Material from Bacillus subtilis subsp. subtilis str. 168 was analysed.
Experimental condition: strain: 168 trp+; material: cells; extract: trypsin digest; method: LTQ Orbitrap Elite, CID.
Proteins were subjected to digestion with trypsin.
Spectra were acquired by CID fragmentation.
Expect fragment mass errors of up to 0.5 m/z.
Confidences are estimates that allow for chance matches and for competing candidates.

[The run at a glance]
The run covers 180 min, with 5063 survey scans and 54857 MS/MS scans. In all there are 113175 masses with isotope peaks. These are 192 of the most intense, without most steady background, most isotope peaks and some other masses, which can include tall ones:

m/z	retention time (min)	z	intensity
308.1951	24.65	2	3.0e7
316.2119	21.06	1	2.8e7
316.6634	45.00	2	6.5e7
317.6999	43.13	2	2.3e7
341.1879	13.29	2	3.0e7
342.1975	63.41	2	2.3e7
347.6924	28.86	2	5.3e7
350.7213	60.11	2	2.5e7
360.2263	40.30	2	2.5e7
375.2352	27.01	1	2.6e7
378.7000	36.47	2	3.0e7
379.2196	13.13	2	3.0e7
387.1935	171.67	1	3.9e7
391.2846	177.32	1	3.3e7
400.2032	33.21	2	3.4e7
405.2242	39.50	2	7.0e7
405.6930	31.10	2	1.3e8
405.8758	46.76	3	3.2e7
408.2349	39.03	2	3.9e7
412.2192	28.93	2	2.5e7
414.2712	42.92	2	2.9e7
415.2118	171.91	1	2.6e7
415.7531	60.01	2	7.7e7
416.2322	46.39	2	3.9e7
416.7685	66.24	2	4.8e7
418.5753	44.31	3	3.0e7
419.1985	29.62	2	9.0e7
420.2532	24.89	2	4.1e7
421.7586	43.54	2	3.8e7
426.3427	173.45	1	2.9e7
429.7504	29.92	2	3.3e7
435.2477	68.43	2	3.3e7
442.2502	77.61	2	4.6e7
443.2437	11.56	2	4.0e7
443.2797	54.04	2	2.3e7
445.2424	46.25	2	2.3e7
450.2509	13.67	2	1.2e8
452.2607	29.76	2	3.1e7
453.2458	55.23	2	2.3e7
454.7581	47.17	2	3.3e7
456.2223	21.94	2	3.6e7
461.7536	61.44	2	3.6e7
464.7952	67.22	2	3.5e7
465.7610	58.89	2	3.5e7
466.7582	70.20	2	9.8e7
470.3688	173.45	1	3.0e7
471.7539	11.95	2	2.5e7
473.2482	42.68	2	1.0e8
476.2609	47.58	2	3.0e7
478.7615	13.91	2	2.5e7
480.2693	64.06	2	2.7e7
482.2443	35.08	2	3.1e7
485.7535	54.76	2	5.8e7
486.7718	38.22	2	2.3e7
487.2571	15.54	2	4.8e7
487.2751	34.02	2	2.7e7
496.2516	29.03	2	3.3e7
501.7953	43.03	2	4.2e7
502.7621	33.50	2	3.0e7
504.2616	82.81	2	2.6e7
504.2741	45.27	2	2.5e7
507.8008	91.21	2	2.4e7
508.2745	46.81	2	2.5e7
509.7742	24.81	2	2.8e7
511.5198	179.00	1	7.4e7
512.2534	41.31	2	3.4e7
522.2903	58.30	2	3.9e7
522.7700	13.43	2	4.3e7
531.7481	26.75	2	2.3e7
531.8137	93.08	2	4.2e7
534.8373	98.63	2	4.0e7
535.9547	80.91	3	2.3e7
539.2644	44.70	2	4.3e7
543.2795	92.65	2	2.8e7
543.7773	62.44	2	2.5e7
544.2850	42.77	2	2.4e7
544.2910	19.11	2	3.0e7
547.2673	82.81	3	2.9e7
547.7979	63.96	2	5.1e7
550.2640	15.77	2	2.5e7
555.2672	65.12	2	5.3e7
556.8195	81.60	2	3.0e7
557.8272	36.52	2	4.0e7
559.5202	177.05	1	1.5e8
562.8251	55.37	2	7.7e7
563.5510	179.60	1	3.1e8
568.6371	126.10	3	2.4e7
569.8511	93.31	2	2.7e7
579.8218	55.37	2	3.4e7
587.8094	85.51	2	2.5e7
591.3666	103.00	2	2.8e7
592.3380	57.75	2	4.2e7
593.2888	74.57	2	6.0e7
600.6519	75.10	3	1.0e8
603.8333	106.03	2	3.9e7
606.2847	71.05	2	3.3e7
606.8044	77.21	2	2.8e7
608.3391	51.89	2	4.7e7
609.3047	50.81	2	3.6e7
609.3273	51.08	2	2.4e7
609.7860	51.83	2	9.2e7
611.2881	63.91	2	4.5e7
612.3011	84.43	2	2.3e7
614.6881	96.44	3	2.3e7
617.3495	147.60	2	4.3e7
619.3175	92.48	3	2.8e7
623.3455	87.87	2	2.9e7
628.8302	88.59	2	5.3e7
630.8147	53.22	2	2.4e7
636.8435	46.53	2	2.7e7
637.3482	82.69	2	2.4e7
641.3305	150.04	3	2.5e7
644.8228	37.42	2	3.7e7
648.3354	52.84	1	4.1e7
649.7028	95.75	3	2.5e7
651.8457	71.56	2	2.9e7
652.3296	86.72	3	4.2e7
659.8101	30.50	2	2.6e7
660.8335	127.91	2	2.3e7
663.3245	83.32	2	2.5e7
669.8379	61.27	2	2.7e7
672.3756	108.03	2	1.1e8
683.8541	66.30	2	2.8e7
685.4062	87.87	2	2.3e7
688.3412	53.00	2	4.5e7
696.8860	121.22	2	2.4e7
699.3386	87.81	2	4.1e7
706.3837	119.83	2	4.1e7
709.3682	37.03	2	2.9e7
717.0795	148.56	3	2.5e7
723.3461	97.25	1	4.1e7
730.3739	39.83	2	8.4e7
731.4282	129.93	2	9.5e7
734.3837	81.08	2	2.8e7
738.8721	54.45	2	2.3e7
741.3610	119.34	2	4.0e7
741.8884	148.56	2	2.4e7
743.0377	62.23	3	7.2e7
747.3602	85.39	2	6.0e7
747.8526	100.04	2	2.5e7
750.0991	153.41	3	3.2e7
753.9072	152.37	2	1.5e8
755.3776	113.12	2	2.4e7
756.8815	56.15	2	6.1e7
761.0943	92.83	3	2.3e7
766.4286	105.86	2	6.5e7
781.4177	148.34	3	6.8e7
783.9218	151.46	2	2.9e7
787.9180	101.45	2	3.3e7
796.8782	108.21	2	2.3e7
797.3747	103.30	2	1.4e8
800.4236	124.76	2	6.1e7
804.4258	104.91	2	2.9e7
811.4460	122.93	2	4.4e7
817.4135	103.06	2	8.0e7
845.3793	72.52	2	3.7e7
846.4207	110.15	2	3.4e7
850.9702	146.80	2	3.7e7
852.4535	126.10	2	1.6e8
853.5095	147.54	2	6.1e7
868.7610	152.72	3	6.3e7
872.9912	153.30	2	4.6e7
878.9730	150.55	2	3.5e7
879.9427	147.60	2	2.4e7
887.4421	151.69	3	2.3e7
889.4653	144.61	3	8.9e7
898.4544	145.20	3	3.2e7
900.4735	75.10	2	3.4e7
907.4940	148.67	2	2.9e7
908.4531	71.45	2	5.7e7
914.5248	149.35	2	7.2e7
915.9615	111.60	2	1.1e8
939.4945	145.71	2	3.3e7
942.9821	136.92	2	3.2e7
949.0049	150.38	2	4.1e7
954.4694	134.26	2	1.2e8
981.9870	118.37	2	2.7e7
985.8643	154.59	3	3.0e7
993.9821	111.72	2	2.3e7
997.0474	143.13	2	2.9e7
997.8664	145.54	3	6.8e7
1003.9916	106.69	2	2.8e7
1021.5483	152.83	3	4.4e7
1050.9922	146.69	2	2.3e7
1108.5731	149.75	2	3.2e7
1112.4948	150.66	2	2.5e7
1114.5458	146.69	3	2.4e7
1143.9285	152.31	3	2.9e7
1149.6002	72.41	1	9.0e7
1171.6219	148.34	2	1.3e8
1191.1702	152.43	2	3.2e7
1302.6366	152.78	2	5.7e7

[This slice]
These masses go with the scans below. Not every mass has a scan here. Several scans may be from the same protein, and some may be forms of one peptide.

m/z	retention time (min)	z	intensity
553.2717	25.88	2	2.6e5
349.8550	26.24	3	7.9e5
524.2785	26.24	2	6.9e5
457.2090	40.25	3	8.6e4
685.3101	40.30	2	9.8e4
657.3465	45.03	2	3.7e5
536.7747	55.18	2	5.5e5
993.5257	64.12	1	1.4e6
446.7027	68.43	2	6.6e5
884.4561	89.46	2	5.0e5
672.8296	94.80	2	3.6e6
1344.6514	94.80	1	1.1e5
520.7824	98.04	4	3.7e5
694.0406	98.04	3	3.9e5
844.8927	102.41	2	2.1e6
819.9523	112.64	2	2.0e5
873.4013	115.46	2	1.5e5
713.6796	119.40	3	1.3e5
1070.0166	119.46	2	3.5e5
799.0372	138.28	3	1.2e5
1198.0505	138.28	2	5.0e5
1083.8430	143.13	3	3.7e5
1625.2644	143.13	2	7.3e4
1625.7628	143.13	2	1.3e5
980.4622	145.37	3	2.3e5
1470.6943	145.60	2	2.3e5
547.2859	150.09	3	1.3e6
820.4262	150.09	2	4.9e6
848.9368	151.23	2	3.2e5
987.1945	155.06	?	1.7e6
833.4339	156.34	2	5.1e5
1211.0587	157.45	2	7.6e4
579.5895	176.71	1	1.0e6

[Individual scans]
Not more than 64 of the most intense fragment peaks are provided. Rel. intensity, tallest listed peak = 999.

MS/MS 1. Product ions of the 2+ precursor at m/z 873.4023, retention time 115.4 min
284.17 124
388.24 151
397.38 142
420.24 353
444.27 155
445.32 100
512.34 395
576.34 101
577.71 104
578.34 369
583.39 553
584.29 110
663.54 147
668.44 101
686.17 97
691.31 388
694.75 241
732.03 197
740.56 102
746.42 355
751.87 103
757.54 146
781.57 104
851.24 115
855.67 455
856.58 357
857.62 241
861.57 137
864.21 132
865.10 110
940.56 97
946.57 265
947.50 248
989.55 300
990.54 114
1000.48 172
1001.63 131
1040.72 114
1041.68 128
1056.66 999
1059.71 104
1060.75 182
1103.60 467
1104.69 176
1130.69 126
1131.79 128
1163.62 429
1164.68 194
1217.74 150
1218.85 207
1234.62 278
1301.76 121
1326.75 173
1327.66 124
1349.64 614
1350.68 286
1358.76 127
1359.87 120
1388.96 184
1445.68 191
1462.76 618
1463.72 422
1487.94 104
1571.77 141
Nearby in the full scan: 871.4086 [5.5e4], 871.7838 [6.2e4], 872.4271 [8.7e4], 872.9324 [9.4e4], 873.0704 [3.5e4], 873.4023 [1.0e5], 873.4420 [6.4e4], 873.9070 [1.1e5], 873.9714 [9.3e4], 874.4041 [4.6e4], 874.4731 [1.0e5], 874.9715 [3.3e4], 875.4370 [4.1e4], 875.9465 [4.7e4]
Peptide call: (cam)-ILLDMNDQYYNMR
Conf.: fair
Close rivals: none found
Peak annotations: 420.24 = y3, 583.39 = y4, 746.42 = y5, 989.55 = y7, 1103.60 = y8, 1234.62 = y9, 1349.64 = y10, 1462.76 = y11, 732.03 = y11 2+, 284.17 = b2, 397.38 = b3, 512.34 = b4, 757.54 = b6, 1000.48 = b8, 1163.62 = b9, 1326.75 = b10, 1571.77 = b12, 1445.68 = y11-NH3, 740.56 = b6-NH3, 584.29 = y4 iso1, 990.54 = y7 iso1, 1001.63 = b8 iso1, 1104.69 = y8 iso1, 1164.68 = b9 iso1, 1327.66 = b10 iso1, 1350.68 = y10 iso1, 1463.72 = y11 iso1

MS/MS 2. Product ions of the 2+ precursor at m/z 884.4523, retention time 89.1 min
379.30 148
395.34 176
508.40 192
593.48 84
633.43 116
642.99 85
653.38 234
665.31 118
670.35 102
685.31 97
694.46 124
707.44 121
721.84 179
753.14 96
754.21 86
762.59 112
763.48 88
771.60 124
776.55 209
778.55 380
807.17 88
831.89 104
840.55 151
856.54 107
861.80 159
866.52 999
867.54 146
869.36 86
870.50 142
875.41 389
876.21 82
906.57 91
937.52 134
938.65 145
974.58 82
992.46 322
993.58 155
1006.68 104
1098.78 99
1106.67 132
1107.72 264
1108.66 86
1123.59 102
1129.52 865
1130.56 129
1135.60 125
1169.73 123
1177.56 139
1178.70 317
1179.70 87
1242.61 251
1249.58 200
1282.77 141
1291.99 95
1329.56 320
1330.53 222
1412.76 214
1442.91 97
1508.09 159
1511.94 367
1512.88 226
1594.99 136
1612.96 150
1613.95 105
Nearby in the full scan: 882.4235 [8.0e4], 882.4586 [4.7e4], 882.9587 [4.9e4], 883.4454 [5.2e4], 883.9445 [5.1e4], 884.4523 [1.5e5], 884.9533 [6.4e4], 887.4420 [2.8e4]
Peptide call: VIILSIHDDENYVTH
Conf.: firm
Close rivals: none found
Peak annotations: 633.43 = y5, 992.46 = y8, 1129.52 = y9, 1242.61 = y10, 1329.56 = y11, 665.31 = y11 2+, 721.84 = y12 2+, 778.55 = y13 2+, 776.55 = b7, 1006.68 = b9, 1135.60 = b10, 1249.58 = b11, 1412.76 = b12, 1511.94 = b13, 1612.96 = b14, 807.17 = b14 2+, 508.40 = b5-H2O, 875.41 = parent-H2O 2+, 993.58 = y8 iso1, 1130.56 = y9 iso1, 1330.53 = y11 iso1, 1512.88 = b13 iso1, 1613.95 = b14 iso1

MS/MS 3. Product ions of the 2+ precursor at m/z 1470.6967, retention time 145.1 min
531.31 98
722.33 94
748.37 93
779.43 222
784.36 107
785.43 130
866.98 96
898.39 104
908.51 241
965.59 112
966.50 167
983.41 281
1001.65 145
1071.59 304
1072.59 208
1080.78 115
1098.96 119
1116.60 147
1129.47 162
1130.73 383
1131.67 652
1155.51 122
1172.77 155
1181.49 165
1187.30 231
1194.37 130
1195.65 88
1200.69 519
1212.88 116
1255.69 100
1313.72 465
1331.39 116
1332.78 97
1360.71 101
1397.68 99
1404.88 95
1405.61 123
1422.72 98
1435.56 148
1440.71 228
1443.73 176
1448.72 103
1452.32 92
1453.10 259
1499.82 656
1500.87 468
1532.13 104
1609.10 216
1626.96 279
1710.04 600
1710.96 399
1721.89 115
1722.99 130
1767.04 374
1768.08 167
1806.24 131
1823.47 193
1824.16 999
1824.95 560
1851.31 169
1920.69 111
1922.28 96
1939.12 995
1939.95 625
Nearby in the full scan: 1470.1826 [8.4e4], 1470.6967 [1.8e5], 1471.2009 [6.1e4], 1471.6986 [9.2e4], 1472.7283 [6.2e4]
Peptide call: FNASFAYTVDGGPLGELEYESFNAAAAK at M+1
Conf.: good
Close rivals: none found
Peak annotations: 779.43 = y8, 908.51 = y9, 1071.59 = y10, 1200.69 = y11, 1313.72 = y12, 1499.82 = y14, 1710.04 = y16, 1767.04 = y17, 1824.16 = y18, 1939.12 = y19, 1187.30 = y23 2+, 1001.65 = b9, 1116.60 = b10, 1440.71 = b14, 1626.96 = b16, 784.36 = b7-NH3, 983.41 = b9-H2O, 1155.51 = b11-H2O, 1422.72 = b14-H2O, 1721.89 = b17-H2O, 1072.59 = y10 iso1, 1500.87 = y14 iso1, 1710.96 = y16 iso1, 1722.99 = b17-H2O iso1, 1768.08 = y17 iso1, 1939.95 = y19 iso1

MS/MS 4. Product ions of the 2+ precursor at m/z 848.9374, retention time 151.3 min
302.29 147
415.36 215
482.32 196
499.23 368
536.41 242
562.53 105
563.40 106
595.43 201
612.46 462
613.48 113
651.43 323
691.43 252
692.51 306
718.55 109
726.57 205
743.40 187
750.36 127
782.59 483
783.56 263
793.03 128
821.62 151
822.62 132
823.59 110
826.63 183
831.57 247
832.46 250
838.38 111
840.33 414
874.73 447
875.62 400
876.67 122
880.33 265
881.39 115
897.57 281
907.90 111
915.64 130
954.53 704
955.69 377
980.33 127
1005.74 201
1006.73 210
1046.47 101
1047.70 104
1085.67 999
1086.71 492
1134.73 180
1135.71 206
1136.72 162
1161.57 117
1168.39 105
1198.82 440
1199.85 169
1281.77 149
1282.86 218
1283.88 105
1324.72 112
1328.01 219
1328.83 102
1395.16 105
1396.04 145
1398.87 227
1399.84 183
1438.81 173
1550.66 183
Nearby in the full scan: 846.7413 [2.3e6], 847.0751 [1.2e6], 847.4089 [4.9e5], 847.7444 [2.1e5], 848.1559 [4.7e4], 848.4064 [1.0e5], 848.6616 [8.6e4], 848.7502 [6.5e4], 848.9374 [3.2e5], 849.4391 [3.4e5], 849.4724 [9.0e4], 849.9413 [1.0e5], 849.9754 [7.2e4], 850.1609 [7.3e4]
Peptide call: (cam)-AGIAEIMTAMDYLIK
Conf.: tentative
Close rivals: none found
Peak annotations: 536.41 = y4, 651.43 = y5, 782.59 = y6, 954.53 = y8, 1085.67 = y9, 1198.82 = y10, 1328.01 = y11, 1398.87 = y12, 499.23 = b5, 612.46 = b6, 743.40 = b7, 915.64 = b9, 1046.47 = b10, 1161.57 = b11, 1324.72 = b12, 826.63 = b8-H2O, 897.57 = b9-H2O, 840.33 = parent-H2O 2+, 613.48 = b6 iso1, 783.56 = y6 iso1, 955.69 = y8 iso1, 1086.71 = y9 iso1, 1199.85 = y10 iso1, 1328.83 = y11 iso1, 1399.84 = y12 iso1

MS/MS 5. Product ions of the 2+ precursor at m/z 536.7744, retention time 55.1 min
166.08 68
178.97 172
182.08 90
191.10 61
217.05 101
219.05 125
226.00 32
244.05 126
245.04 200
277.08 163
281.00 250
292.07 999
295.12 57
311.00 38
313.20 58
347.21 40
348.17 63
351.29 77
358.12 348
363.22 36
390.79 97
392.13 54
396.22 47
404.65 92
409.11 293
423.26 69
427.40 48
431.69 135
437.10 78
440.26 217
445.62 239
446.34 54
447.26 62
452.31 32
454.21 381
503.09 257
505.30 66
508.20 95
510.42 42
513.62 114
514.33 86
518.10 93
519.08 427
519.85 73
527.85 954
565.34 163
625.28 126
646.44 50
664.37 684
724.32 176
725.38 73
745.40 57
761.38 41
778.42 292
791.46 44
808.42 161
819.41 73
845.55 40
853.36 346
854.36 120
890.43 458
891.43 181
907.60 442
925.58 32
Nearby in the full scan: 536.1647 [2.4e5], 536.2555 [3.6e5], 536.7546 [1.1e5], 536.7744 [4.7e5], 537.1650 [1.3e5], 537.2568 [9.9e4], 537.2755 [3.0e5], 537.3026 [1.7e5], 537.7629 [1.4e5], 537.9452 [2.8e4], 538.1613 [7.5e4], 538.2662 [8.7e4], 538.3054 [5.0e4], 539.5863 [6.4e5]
Peptide call: VTHNLVNEF
Conf.: firm
Close rivals: none found
Peak annotations: 166.08 = y1, 295.12 = y2, 409.11 = y3, 508.20 = y4, 452.31 = b4, 565.34 = b5, 664.37 = b6, 778.42 = b7, 907.60 = b8, 454.21 = b8 2+, 277.08 = y2-H2O, 392.13 = y3-NH3, 646.44 = b6-H2O, 761.38 = b7-NH3, 890.43 = b8-NH3, 527.85 = parent-H2O 2+, 891.43 = b8-NH3 iso1

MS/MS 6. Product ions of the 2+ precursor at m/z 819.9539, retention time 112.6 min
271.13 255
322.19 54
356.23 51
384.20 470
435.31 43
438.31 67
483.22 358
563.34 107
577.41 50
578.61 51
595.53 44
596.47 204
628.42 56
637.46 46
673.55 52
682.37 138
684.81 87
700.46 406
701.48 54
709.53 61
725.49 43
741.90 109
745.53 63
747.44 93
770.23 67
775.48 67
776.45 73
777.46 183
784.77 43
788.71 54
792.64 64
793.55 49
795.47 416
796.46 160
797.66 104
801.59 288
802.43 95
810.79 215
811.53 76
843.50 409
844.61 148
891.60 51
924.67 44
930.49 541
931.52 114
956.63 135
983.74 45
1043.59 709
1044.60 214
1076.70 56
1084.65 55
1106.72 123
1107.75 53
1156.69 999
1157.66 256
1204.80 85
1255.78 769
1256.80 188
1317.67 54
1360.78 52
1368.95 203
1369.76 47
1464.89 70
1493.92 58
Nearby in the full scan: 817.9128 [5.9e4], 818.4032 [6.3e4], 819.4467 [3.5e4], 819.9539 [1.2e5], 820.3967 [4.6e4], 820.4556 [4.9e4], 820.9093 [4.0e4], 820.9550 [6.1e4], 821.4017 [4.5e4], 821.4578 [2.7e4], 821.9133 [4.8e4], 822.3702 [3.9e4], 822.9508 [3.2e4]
Peptide call: (cam)-VNIVIIDDHQLFR
Conf.: fair
Close rivals: none found
Peak annotations: 322.19 = y2, 435.31 = y3, 563.34 = y4, 700.46 = y5, 930.49 = y7, 1043.59 = y8, 1156.69 = y9, 1255.78 = y10, 628.42 = y10 2+, 1368.95 = y11, 684.81 = y11 2+, 741.90 = y12 2+, 271.13 = b2, 384.20 = b3, 483.22 = b4, 596.47 = b5, 709.53 = b6, 1076.70 = b9, 1204.80 = b10, 1317.67 = b11, 682.37 = y5-H2O, 356.23 = a3, 810.79 = parent-H2O 2+, 701.48 = y5 iso1, 931.52 = y7 iso1, 1044.60 = y8 iso1, 1157.66 = y9 iso1, 1256.80 = y10 iso1, 1369.76 = y11 iso1

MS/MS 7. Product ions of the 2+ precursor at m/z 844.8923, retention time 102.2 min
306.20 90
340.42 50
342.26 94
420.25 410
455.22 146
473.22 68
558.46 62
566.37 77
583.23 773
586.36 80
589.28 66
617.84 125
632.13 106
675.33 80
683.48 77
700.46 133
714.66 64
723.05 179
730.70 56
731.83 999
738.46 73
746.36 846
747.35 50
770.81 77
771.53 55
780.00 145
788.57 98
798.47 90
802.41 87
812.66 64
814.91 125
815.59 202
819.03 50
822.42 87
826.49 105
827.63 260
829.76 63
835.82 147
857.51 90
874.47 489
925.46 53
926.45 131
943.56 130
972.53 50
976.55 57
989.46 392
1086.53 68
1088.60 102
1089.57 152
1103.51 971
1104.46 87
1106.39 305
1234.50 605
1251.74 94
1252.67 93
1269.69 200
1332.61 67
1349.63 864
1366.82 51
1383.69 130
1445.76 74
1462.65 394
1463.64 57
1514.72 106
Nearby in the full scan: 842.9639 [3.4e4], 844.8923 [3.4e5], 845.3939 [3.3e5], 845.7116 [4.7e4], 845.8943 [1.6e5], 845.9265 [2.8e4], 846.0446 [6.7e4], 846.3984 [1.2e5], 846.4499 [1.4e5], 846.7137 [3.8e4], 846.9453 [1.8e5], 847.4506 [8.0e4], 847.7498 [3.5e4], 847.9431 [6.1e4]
Peptide call: ILLDMNDQYYNMR
Conf.: firm
Close rivals: none found
Peak annotations: 306.20 = y2, 420.25 = y3, 583.23 = y4, 746.36 = y5, 874.47 = y6, 989.46 = y7, 1103.51 = y8, 1234.50 = y9, 617.84 = y9 2+, 1349.63 = y10, 675.33 = y10 2+, 1462.65 = y11, 731.83 = y11 2+, 788.57 = y12 2+, 340.42 = b3, 455.22 = b4, 586.36 = b5, 700.46 = b6, 943.56 = b8, 1269.69 = b10, 1383.69 = b11, 1514.72 = b12, 566.37 = y4-NH3, 972.53 = y7-NH3, 1086.53 = y8-NH3, 1332.61 = y10-NH3, 1445.76 = y11-NH3, 723.05 = y11-H2O 2+, 683.48 = b6-NH3, 798.47 = b7-NH3, 925.46 = b8-H2O, 926.45 = b8-NH3, 1088.60 = b9-H2O, 1089.57 = b9-NH3, 558.46 = a5, 835.82 = parent-H2O 2+, 747.35 = y5 iso1, 1104.46 = y8 iso1, 1463.64 = y11 iso1

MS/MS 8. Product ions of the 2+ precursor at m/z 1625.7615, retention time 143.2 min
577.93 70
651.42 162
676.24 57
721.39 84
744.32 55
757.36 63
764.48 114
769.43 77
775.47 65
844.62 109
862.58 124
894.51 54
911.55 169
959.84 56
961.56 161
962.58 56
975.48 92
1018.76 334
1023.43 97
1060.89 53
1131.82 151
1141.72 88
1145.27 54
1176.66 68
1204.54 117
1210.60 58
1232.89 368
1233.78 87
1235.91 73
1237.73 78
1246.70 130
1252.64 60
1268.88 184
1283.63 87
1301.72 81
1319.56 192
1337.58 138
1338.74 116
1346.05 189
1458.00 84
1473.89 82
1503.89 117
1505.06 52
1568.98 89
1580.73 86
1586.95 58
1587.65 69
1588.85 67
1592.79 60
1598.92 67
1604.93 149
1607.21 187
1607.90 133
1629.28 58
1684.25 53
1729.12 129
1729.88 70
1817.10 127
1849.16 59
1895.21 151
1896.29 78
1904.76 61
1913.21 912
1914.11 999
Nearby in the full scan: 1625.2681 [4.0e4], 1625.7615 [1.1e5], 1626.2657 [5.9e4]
Peptide call: VDTQSDESVDTC(cam)PSTPGQLTLGNMLVDELK at M+1
Conf.: good
Close rivals: none found
Peak annotations: 1018.76 = y9, 1131.82 = y10, 1232.89 = y11, 1346.05 = y12, 1473.89 = y13, 1729.12 = y16, 1913.21 = y18, 1145.27 = y21 2+, 775.47 = b7, 862.58 = b8, 961.56 = b9, 1337.58 = b12, 1895.21 = y18-H2O, 757.36 = b7-H2O, 844.62 = b8-H2O, 1319.56 = b12-H2O, 1503.89 = b14-H2O, 1604.93 = b15-H2O, 962.58 = b9 iso1, 1233.78 = y11 iso1, 1338.74 = b12 iso1, 1505.06 = b14-H2O iso1, 1896.29 = y18-H2O iso1, 1914.11 = y18 iso1

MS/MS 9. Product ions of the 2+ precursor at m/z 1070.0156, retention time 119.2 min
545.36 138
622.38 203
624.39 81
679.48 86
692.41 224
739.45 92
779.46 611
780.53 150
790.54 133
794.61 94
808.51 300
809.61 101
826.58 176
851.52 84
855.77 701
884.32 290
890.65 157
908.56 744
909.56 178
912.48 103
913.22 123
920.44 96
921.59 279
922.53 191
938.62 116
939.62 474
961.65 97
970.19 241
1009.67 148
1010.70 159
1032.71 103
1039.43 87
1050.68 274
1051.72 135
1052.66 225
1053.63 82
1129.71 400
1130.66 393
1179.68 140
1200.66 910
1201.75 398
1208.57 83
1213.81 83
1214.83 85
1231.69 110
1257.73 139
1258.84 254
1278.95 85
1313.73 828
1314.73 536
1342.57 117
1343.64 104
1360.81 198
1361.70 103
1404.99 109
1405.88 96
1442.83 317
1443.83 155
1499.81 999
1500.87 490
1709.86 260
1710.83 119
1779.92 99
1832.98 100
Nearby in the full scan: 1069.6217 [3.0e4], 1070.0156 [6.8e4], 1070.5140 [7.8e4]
Peptide call: TVDGGPLGELEYESFNAAAAK
Conf.: firm
Close rivals: none found
Peak annotations: 545.36 = y6, 692.41 = y7, 779.46 = y8, 908.56 = y9, 1200.66 = y11, 1313.73 = y12, 1442.83 = y13, 1499.81 = y14, 1709.86 = y16, 855.77 = y16 2+, 884.32 = y17 2+, 912.48 = y18 2+, 970.19 = y19 2+, 826.58 = b9, 939.62 = b10, 1231.69 = b12, 1360.81 = b13, 1779.92 = b17, 622.38 = b7-H2O, 679.48 = b8-H2O, 808.51 = b9-H2O, 921.59 = b10-H2O, 1050.68 = b11-H2O, 1832.98 = b18-H2O, 780.53 = y8 iso1, 809.61 = b9-H2O iso1, 909.56 = y9 iso1, 922.53 = b10-H2O iso1, 1051.72 = b11-H2O iso1, 1201.75 = y11 iso1, 1314.73 = y12 iso1, 1361.70 = b13 iso1, 1443.83 = y13 iso1, 1500.87 = y14 iso1, 1710.83 = y16 iso1

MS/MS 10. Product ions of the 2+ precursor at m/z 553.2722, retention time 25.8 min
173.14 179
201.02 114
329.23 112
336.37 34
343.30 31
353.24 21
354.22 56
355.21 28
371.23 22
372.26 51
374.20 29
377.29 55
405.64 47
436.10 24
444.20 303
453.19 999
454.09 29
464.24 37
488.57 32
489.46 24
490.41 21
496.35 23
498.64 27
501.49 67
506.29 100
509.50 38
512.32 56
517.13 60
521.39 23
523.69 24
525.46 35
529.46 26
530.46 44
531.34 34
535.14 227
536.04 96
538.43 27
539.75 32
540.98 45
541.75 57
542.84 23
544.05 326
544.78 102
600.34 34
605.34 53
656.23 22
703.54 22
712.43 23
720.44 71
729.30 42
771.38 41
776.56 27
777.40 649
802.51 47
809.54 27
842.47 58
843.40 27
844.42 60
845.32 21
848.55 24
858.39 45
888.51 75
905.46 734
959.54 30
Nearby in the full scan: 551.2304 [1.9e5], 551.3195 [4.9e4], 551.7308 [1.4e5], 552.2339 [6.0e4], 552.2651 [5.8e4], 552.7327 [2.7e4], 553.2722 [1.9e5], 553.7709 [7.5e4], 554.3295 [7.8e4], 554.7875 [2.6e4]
Peptide call: SIQGDVEETK
Conf.: firm
Close rivals: none found
Peak annotations: 377.29 = y3, 506.29 = y4, 605.34 = y5, 720.44 = y6, 777.40 = y7, 905.46 = y8, 453.19 = y8 2+, 201.02 = b2, 329.23 = b3, 600.34 = b6, 729.30 = b7, 858.39 = b8, 959.54 = b9, 888.51 = y8-NH3, 444.20 = y8-H2O 2+, 712.43 = b7-NH3, 173.14 = a2, 544.05 = parent-H2O 2+

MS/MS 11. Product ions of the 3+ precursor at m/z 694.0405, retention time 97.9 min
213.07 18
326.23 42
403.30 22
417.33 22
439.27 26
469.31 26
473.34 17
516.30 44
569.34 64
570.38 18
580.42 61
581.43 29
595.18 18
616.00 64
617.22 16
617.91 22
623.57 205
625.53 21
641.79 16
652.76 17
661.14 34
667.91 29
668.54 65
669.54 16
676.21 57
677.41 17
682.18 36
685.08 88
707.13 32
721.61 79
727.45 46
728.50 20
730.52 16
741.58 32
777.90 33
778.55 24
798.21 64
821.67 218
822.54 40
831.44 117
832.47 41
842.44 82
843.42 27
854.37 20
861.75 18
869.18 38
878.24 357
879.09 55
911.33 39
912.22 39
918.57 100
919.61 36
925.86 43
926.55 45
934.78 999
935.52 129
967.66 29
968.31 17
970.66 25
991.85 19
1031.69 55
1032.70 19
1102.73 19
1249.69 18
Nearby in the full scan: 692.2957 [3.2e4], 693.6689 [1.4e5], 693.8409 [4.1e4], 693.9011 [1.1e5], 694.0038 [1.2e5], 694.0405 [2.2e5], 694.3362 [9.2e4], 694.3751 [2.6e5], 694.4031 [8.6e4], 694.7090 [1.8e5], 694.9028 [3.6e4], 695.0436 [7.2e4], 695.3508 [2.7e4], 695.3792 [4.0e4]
Compared with scan 2, the neutral mass is about 312.21 Da heavier. The peaks in common include scan 2's b11. Moved by the same mass, divided by the ion's charge: scan 2's y11 2+ to 821.67 (y14 2+ here), y12 2+ to 878.24 (y15 2+ here), y13 2+ to 934.78 (y16 2+ here).
Peptide call: VIILSIHDDENYVTHALK
Conf.: firm
Close rivals: none found
Peak annotations: 569.34 = y5, 668.54 = y6, 831.44 = y7, 721.61 = y12 2+, 777.90 = y13 2+, 821.67 = y14 2+, 878.24 = y15 2+, 934.78 = y16 2+, 623.57 = y16 3+, 326.23 = b3, 439.27 = b4, 1249.69 = b11, 625.53 = b11 2+, 707.13 = b12 2+, 967.66 = b17 2+, 570.38 = y5 iso1, 669.54 = y6 iso1, 832.47 = y7 iso1

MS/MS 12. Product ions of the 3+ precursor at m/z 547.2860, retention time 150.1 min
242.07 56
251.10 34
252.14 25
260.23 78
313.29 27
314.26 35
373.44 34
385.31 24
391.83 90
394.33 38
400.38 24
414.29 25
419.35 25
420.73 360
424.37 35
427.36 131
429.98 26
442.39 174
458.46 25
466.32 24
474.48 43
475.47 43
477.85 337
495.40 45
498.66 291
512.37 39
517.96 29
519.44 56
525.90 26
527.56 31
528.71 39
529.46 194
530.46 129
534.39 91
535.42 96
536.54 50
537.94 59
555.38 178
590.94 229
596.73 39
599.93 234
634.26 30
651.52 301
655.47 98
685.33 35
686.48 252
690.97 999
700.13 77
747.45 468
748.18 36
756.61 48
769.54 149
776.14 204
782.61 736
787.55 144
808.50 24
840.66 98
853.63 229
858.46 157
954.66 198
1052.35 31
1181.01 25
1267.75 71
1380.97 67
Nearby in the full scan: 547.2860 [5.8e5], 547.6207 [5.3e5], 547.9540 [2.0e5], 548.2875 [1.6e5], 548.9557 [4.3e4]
Peptide call: AGIAEIMTAMDYLIK
Conf.: firm
Close rivals: none found
Peak annotations: 260.23 = y2, 373.44 = y3, 651.52 = y5, 782.61 = y6, 391.83 = y6 2+, 853.63 = y7, 427.36 = y7 2+, 954.66 = y8, 477.85 = y8 2+, 599.93 = y10 2+, 700.13 = y12 2+, 756.61 = y13 2+, 313.29 = b4, 442.39 = b5, 555.38 = b6, 686.48 = b7, 787.55 = b8, 394.33 = b8 2+, 858.46 = b9, 429.98 = b9 2+, 495.40 = b10 2+, 1267.75 = b12, 690.97 = b13 2+, 747.45 = b14 2+, 519.44 = y4-NH3, 534.39 = y9-H2O 2+, 590.94 = y10-H2O 2+, 655.47 = y11-H2O 2+, 776.14 = y14-H2O 2+, 424.37 = b5-H2O, 769.54 = b8-H2O, 385.31 = b8-H2O 2+, 840.66 = b9-H2O, 420.73 = b9-H2O 2+

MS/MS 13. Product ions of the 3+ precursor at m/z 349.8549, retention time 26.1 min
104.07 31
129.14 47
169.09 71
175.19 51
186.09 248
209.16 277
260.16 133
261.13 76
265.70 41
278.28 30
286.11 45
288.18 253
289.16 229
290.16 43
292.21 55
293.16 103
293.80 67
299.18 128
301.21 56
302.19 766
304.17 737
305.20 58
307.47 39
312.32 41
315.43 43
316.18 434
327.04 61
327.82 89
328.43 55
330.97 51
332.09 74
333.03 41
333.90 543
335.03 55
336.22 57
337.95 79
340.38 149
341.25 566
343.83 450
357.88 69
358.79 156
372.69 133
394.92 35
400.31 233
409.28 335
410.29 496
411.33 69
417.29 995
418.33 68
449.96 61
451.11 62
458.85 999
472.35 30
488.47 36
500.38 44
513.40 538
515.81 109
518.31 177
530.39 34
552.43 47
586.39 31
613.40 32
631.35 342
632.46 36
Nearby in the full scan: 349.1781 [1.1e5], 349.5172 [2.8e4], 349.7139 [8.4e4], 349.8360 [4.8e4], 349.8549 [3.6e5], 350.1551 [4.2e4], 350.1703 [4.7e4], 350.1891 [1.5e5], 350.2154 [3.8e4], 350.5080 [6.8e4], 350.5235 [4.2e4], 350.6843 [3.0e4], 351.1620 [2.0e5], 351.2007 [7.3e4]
Peptide call: MKEEIIER
Conf.: firm
Close rivals: none found
Peak annotations: 175.19 = y1, 304.17 = y2, 417.29 = y3, 209.16 = y3 2+, 530.39 = y4, 265.70 = y4 2+, 458.85 = y7 2+, 260.16 = b2, 518.31 = b4, 631.35 = b5, 316.18 = b5 2+, 372.69 = b6 2+, 400.31 = y3-NH3, 343.83 = parent-H2O 3+, 418.33 = y3 iso1, 632.46 = b5 iso1

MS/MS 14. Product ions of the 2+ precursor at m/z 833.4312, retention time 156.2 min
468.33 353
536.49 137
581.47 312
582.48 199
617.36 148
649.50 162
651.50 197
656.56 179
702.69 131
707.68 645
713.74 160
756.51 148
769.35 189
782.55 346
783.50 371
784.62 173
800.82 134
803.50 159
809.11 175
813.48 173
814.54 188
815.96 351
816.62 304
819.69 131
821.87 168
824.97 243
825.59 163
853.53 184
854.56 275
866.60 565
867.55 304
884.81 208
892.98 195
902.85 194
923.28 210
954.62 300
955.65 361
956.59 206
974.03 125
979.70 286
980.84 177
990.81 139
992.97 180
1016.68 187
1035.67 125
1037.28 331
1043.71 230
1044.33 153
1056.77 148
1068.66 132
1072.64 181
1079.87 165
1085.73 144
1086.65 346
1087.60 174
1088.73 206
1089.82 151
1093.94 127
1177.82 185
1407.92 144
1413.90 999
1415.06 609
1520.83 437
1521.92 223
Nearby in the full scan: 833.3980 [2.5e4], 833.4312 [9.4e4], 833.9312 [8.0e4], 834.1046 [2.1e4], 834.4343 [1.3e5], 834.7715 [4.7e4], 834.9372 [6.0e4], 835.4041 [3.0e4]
Compared with scan 12, this peptide measures about 26.01 Da heavier. Shared peaks include scan 12's y5, y6, y7, y8 and y13 2+. Moved by the same mass: scan 12's b5 to 468.33, b6 to 581.47, b8 to 813.48.
Peptide call: (+26)-AGIAEIMTAMDYLIK
Conf.: good
Close rivals: none found
Peak annotations: 536.49 = y4, 651.50 = y5, 782.55 = y6, 853.53 = y7, 954.62 = y8, 1085.73 = y9, 756.51 = y13 2+, 468.33 = b5, 581.47 = b6, 813.48 = b8, 1068.66 = y9-NH3, 866.60 = b9-H2O, 867.55 = b9-H2O iso1

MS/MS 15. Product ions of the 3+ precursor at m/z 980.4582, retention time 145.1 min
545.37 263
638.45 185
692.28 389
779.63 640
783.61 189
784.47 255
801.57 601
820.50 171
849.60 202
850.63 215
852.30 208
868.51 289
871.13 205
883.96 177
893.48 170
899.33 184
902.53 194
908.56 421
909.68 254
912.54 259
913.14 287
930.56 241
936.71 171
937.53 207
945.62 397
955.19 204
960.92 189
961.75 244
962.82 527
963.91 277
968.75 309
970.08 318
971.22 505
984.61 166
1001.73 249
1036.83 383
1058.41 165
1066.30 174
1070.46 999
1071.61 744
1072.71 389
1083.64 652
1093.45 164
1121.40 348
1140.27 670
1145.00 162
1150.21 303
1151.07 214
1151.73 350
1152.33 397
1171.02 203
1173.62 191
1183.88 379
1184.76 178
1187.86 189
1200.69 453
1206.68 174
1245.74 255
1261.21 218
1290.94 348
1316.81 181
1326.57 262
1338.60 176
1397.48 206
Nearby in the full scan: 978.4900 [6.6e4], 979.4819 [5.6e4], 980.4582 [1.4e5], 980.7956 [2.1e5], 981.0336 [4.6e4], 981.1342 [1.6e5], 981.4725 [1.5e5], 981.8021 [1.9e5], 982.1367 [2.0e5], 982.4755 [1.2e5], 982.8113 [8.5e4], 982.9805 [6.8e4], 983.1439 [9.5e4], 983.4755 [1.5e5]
Compared with scan 9, this peptide measures about 800.34 Da heavier. The peaks in common include that scan's y6, y7, y8, y9, y11, y17 2+, y18 2+ and y19 2+.
Peptide call: FNASFAYTVDGGPLGELEYESFNAAAAK
Conf.: good
Close rivals: none found
Peak annotations: 545.37 = y6, 692.28 = y7, 779.63 = y8, 908.56 = y9, 1200.69 = y11, 883.96 = y17 2+, 912.54 = y18 2+, 970.08 = y19 2+, 1070.46 = y21 2+, 1151.73 = y22 2+, 638.45 = b6, 801.57 = b7, 902.53 = b8, 1001.73 = b9, 1173.62 = b11, 1290.94 = b24 2+, 1326.57 = b25 2+, 1397.48 = b27 2+, 784.47 = b7-NH3, 984.61 = b9-NH3, 909.68 = y9 iso1

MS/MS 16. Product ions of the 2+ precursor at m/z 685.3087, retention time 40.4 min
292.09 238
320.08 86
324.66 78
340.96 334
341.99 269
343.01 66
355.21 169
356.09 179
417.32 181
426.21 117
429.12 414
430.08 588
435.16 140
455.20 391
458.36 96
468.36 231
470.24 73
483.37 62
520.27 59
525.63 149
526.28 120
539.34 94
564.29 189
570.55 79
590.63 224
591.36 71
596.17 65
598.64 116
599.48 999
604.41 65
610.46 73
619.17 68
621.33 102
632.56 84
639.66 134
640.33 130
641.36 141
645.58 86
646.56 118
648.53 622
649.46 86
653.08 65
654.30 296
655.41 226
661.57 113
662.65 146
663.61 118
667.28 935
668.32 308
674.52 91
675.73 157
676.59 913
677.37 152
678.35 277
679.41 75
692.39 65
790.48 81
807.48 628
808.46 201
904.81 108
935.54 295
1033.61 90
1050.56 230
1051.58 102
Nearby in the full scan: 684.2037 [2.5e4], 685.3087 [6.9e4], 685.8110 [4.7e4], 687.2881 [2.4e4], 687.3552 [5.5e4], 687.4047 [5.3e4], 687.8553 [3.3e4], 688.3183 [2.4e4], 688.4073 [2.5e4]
Peptide call: (cam)-DFDKENFQNR
Conf.: good
Close rivals: D(cam)FDKENFQNR - speculative
The site of the modification is ambiguous.
Peak annotations (first sequence): 417.32 = y3, 564.29 = y4, 678.35 = y5, 807.48 = y6, 935.54 = y7, 1050.56 = y8, 599.48 = y9 2+, 320.08 = b2, 435.16 = b3, 692.39 = b5, 292.09 = a2, 468.36 = y7 2+ or b7-H2O 2+, 676.59 = parent-H2O 2+, 679.41 = y5 iso1, 808.46 = y6 iso1, 1051.58 = y8 iso1

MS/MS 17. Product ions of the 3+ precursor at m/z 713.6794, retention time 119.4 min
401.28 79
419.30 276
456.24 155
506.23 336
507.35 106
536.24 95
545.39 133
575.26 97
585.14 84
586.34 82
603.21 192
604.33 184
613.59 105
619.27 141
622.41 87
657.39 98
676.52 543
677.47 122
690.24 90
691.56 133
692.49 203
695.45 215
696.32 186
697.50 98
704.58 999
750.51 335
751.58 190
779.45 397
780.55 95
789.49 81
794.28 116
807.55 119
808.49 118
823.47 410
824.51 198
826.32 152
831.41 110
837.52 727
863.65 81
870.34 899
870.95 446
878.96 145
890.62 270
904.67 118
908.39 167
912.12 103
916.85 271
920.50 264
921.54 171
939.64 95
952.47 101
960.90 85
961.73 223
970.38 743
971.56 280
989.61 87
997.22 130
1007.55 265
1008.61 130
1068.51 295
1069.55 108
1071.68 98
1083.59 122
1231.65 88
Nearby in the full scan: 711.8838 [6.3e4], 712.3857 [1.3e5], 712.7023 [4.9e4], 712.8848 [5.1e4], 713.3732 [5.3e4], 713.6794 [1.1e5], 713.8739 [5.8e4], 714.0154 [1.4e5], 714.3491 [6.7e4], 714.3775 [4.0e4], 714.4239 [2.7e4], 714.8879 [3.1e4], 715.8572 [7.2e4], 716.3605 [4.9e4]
The same neutral mass as scan 9, in a different charge state and at about the same time. The peaks in common include that scan's b9, b10, b12, y6, y7, y8, y9 and y19 2+.
Peptide call: TVDGGPLGELEYESFNAAAAK
Conf.: firm
Close rivals: none found
Peak annotations: 545.39 = y6, 692.49 = y7, 779.45 = y8, 908.39 = y9, 1071.68 = y10, 536.24 = y10 2+, 657.39 = y12 2+, 750.51 = y14 2+, 970.38 = y19 2+, 826.32 = b9, 939.64 = b10, 1068.51 = b11, 1231.65 = b12, 997.22 = b20 2+, 622.41 = b7-H2O, 780.55 = y8 iso1, 1069.55 = b11 iso1

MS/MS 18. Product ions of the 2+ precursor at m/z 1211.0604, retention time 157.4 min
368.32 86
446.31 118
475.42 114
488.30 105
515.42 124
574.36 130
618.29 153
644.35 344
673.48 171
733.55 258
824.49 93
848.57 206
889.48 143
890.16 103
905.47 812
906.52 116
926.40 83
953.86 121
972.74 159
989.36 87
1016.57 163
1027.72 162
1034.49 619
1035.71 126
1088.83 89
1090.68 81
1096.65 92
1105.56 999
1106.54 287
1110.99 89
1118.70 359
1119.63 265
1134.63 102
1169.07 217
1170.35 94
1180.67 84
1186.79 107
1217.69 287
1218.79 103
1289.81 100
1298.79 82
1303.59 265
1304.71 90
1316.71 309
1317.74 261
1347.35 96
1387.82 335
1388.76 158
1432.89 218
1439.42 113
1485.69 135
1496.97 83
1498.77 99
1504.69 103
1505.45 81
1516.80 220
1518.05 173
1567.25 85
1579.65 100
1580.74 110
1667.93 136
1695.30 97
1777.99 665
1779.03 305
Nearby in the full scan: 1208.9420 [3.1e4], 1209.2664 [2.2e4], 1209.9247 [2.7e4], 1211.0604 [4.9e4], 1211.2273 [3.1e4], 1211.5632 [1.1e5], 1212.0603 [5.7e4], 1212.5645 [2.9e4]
Peptide call: (+26)-ILDFEPTFEVVAEGDDGDEAAR
Conf.: good
Close rivals: none found
Peak annotations: 446.31 = y4, 618.29 = y6, 733.55 = y7, 848.57 = y8, 905.47 = y9, 1034.49 = y10, 1105.56 = y11, 1303.59 = y13, 1432.89 = y14, 1579.65 = y15, 1777.99 = y17, 889.48 = y17 2+, 1027.72 = y19 2+, 368.32 = b3, 515.42 = b4, 644.35 = b5, 989.36 = b8, 1118.70 = b9, 1217.69 = b10, 1316.71 = b11, 1387.82 = b12, 1516.80 = b13, 1016.57 = y10-H2O, 824.49 = b7-H2O, 1298.79 = b11-H2O, 1498.77 = b13-H2O, 1090.68 = a9, 906.52 = y9 iso1, 1106.54 = y11 iso1, 1119.63 = b9 iso1, 1218.79 = b10 iso1, 1304.71 = y13 iso1, 1317.74 = b11 iso1, 1388.76 = b12 iso1, 1580.74 = y15 iso1, 1779.03 = y17 iso1

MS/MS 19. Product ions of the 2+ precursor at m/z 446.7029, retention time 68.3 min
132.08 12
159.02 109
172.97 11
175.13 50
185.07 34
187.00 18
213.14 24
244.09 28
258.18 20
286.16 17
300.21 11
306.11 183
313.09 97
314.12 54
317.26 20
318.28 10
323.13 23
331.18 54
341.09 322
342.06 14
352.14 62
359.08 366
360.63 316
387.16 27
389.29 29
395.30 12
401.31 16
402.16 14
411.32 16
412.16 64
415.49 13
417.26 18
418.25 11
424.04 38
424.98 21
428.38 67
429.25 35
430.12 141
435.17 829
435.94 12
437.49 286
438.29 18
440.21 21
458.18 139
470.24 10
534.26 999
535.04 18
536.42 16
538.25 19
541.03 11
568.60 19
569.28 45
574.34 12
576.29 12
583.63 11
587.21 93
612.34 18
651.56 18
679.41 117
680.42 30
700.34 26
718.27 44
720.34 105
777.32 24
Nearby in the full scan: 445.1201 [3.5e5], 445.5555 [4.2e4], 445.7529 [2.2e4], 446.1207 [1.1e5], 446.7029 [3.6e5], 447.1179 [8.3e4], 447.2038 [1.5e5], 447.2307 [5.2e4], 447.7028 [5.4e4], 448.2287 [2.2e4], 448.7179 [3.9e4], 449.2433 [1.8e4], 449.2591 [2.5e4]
Peptide call: N(deam)GWVEMR
Conf.: firm
Close rivals: none found
Peak annotations: 175.13 = y1, 306.11 = y2, 435.17 = y3, 534.26 = y4, 720.34 = y5, 360.63 = y5 2+, 777.32 = y6, 389.29 = y6 2+, 359.08 = b3, 458.18 = b4, 587.21 = b5, 718.27 = b6, 341.09 = b3-H2O, 440.21 = b4-H2O, 569.28 = b5-H2O, 700.34 = b6-H2O, 331.18 = a3, 430.12 = a4, 437.49 = parent-H2O 2+, 159.02 = W immonium

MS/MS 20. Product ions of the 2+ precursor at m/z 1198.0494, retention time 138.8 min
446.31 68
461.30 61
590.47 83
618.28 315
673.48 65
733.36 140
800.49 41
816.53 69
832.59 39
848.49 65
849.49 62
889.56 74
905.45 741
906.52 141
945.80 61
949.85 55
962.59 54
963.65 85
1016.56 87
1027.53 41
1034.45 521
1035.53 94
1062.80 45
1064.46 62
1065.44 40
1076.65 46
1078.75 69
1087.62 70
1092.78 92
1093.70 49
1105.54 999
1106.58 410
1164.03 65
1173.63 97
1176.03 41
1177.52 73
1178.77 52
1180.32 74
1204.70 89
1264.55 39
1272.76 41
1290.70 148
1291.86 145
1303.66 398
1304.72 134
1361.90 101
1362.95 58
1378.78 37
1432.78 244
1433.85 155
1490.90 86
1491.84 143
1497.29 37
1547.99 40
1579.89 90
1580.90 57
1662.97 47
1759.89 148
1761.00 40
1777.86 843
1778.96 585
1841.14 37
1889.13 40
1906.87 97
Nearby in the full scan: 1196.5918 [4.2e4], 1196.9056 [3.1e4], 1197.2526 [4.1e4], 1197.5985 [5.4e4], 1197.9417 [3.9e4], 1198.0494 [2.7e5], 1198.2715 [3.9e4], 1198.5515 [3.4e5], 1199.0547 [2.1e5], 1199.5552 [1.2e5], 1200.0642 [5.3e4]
Compared with scan 18, this peptide measures about 26.02 Da lighter. The peaks in common include that scan's y10, y11, y13, y14, y15, y17, y17 2+ and y19 2+. Moved by the same mass: scan 18's b8 to 963.65, b9 to 1092.78, b11 to 1290.70, b12 to 1361.90, b13 to 1490.90.
Peptide call: ILDFEPTFEVVAEGDDGDEAAR
Conf.: firm
Close rivals: none found
Peak annotations: 446.31 = y4, 618.28 = y6, 733.36 = y7, 848.49 = y8, 905.45 = y9, 1034.45 = y10, 1105.54 = y11, 1204.70 = y12, 1303.66 = y13, 1432.78 = y14, 1579.89 = y15, 1777.86 = y17, 889.56 = y17 2+, 1906.87 = y18, 1027.53 = y19 2+, 816.53 = b7, 963.65 = b8, 1092.78 = b9, 1290.70 = b11, 1361.90 = b12, 1490.90 = b13, 1547.99 = b14, 1662.97 = b15, 1016.56 = y10-H2O, 1087.62 = y11-H2O, 1173.63 = b10-H2O, 1272.76 = b11-H2O, 461.30 = a4, 590.47 = a5, 1064.46 = a9, 1759.89 = b16-H2O or y17-H2O, 906.52 = y9 iso1, 1035.53 = y10 iso1, 1093.70 = b9 iso1, 1106.58 = y11 iso1, 1291.86 = b11 iso1, 1304.72 = y13 iso1, 1362.95 = b12 iso1, 1433.85 = y14 iso1, 1580.90 = y15 iso1, 1778.96 = y17 iso1

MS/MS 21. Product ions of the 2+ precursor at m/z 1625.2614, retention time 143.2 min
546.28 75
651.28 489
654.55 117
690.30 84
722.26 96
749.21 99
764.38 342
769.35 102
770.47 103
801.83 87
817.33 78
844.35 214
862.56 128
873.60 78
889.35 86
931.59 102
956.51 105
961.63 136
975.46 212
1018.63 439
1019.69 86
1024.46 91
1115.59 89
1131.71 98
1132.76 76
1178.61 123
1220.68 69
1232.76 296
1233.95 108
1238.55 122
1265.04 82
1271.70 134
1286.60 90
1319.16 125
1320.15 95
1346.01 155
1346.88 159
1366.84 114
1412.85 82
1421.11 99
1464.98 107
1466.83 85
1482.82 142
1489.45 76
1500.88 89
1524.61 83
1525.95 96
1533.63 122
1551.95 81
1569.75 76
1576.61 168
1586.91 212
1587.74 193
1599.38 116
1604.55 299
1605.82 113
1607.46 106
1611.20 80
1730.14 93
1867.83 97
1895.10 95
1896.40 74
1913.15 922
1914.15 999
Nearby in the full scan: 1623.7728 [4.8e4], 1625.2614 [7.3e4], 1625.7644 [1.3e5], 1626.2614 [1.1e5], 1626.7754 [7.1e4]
Peptide call: VDTQSDESVDTC(cam)PSTPGQLTLGNMLVDELK
Conf.: good
Close rivals: none found
Peak annotations: 1018.63 = y9, 1131.71 = y10, 1232.76 = y11, 1913.15 = y18, 862.56 = b8, 1895.10 = y18-H2O, 1605.82 = b15-NH3, 961.63 = y8 or b9, 1019.69 = y9 iso1, 1132.76 = y10 iso1, 1233.95 = y11 iso1, 1914.15 = y18 iso1

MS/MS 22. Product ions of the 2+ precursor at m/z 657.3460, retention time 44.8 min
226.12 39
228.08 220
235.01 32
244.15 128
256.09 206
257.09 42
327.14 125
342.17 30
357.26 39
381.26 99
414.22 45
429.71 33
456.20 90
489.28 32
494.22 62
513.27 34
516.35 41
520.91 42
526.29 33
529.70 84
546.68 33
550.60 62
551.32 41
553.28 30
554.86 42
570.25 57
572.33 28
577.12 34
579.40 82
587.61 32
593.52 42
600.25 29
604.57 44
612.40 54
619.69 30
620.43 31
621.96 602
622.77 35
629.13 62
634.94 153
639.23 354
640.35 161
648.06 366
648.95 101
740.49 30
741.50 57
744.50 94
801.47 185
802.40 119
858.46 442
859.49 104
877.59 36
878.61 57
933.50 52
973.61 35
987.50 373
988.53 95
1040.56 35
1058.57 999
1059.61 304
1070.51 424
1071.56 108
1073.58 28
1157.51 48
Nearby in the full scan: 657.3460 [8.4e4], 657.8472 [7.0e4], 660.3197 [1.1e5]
Peptide call: (cam)-VVAEGGSYLHPK
Conf.: good
Close rivals: none found
Peak annotations: 244.15 = y2, 381.26 = y3, 744.50 = y6, 801.47 = y7, 858.46 = y8, 429.71 = y8 2+, 987.50 = y9, 1058.57 = y10, 529.70 = y10 2+, 1157.51 = y11, 579.40 = y11 2+, 256.09 = b2, 327.14 = b3, 456.20 = b4, 513.27 = b5, 570.25 = b6, 933.50 = b9, 1070.51 = b10, 226.12 = y2-H2O, 1040.56 = y10-H2O, 228.08 = a2, 639.23 = b7-H2O or y5-H2O, 648.06 = parent-H2O 2+, 859.49 = y8 iso1, 988.53 = y9 iso1, 1059.61 = y10 iso1, 1071.56 = b10 iso1

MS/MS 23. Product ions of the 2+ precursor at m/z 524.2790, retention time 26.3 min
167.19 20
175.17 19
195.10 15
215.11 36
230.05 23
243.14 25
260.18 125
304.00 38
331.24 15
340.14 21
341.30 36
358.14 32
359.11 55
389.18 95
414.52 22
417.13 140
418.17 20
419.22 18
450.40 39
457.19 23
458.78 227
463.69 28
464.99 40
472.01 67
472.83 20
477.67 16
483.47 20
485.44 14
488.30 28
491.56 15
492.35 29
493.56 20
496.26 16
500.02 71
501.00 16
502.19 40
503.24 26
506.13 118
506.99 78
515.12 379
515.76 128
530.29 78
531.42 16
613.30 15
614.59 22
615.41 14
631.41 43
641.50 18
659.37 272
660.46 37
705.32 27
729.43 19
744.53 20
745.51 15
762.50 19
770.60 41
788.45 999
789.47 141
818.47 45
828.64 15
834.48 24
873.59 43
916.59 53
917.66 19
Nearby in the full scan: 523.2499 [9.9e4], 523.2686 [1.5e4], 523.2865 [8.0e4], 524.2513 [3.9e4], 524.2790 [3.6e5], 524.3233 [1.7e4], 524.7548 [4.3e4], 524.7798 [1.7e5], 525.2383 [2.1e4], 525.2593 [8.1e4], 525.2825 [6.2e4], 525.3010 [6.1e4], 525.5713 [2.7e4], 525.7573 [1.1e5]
Same neutral mass as scan 13, in a different charge state and at about the same time. Shared peaks include that scan's b2, b5, y2, y3, y4 and y7 2+.
Peptide call: MKEEIIER
Conf.: firm
Close rivals: none found
Peak annotations: 304.00 = y2, 417.13 = y3, 530.29 = y4, 659.37 = y5, 788.45 = y6, 916.59 = y7, 458.78 = y7 2+, 260.18 = b2, 389.18 = b3, 631.41 = b5, 873.59 = b7, 243.14 = b2-NH3, 515.12 = parent-H2O 2+, 418.17 = y3 iso1, 531.42 = y4 iso1, 660.46 = y5 iso1, 789.47 = y6 iso1, 917.66 = y7 iso1

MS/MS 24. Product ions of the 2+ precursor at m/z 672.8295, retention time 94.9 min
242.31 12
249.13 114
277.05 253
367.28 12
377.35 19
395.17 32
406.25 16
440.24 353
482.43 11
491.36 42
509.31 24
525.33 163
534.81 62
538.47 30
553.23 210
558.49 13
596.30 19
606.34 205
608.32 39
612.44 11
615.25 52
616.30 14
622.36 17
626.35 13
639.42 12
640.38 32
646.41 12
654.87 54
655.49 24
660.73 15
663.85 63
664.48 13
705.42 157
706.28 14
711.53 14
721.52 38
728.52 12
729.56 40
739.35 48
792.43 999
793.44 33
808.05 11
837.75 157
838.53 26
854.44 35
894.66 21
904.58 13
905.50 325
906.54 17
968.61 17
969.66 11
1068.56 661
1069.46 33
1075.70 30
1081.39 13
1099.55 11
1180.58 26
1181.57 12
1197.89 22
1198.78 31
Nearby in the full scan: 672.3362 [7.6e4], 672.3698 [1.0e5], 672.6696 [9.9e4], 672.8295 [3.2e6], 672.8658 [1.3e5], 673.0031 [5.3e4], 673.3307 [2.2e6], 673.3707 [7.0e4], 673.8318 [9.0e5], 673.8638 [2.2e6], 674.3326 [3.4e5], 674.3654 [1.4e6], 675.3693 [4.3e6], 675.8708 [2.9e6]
Peptide call: FEYISVDNMVK
Conf.: firm
Close rivals: none found
Peak annotations: 491.36 = y4, 606.34 = y5, 705.42 = y6, 792.43 = y7, 905.50 = y8, 1068.56 = y9, 534.81 = y9 2+, 277.05 = b2, 440.24 = b3, 553.23 = b4, 640.38 = b5, 739.35 = b6, 854.44 = b7, 1099.55 = b9, 1198.78 = b10, 721.52 = b6-H2O, 249.13 = a2, 525.33 = a4, 663.85 = parent-H2O 2+, 706.28 = y6 iso1, 793.44 = y7 iso1, 906.54 = y8 iso1, 1069.46 = y9 iso1

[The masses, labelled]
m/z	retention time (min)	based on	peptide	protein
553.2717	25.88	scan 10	SIQGDVEETK	pepT
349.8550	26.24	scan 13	MKEEIIER	pepT
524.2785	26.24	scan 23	MKEEIIER	pepT
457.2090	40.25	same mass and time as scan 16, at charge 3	(cam)-DFDKENFQNR (site uncertain)	pepT
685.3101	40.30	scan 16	(cam)-DFDKENFQNR (site uncertain)	pepT
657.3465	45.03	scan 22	(cam)-VVAEGGSYLHPK	degU
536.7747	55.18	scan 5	VTHNLVNEF	degU
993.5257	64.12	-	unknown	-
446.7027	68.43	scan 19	N(deam)GWVEMR	degU
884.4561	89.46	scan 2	VIILSIHDDENYVTH	degU
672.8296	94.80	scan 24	FEYISVDNMVK	pepT
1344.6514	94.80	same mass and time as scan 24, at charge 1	FEYISVDNMVK	pepT
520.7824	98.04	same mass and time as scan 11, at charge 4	VIILSIHDDENYVTHALK	degU
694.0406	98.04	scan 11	VIILSIHDDENYVTHALK	degU
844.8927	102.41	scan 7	ILLDMNDQYYNMR	pepT
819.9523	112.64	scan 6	(cam)-VNIVIIDDHQLFR (uncertain)	degU, if the peptide is right
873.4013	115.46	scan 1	(cam)-ILLDMNDQYYNMR (uncertain)	pepT, if the peptide is right
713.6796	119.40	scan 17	TVDGGPLGELEYESFNAAAAK	pepT
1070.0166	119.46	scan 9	TVDGGPLGELEYESFNAAAAK	pepT
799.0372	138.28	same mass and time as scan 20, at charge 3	ILDFEPTFEVVAEGDDGDEAAR	degU
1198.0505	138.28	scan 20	ILDFEPTFEVVAEGDDGDEAAR	degU
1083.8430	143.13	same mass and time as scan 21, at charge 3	VDTQSDESVDTC(cam)PSTPGQLTLGNMLVDELK	pepT
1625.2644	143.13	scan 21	VDTQSDESVDTC(cam)PSTPGQLTLGNMLVDELK	pepT
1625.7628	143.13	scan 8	VDTQSDESVDTC(cam)PSTPGQLTLGNMLVDELK at M+1	pepT
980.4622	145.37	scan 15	FNASFAYTVDGGPLGELEYESFNAAAAK	pepT
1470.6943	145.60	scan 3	FNASFAYTVDGGPLGELEYESFNAAAAK at M+1	pepT
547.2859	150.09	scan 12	AGIAEIMTAMDYLIK	pepT
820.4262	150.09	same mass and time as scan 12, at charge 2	AGIAEIMTAMDYLIK	pepT
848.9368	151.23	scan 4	(cam)-AGIAEIMTAMDYLIK (only a guess)	pepT, if the peptide is right
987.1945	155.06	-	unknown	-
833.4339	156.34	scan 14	(+26)-AGIAEIMTAMDYLIK	pepT
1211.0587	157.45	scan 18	(+26)-ILDFEPTFEVVAEGDDGDEAAR	degU
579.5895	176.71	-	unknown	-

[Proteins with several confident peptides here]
- Scans 2, 5, 11, 18, 19, 20 and 22: 6 peptides of Transcriptional regulatory protein DegU (degU, P13800). These scans cover residues 22-43, 80-97, 119-139 and 223-229 of its 229 residues. Scan 6 may belong here too.
- Scans 3, 7, 8, 9, 10, 12, 13, 14, 15, 16, 17, 21, 23 and 24: 9 peptides of Peptidase T (pepT, P55179). These scans cover residues 1-8, 15-44, 145-159, 190-217, 268-277, 284-293, 313-325 and 384-394 of its 410 residues. Scans 1 and 4 may belong here too.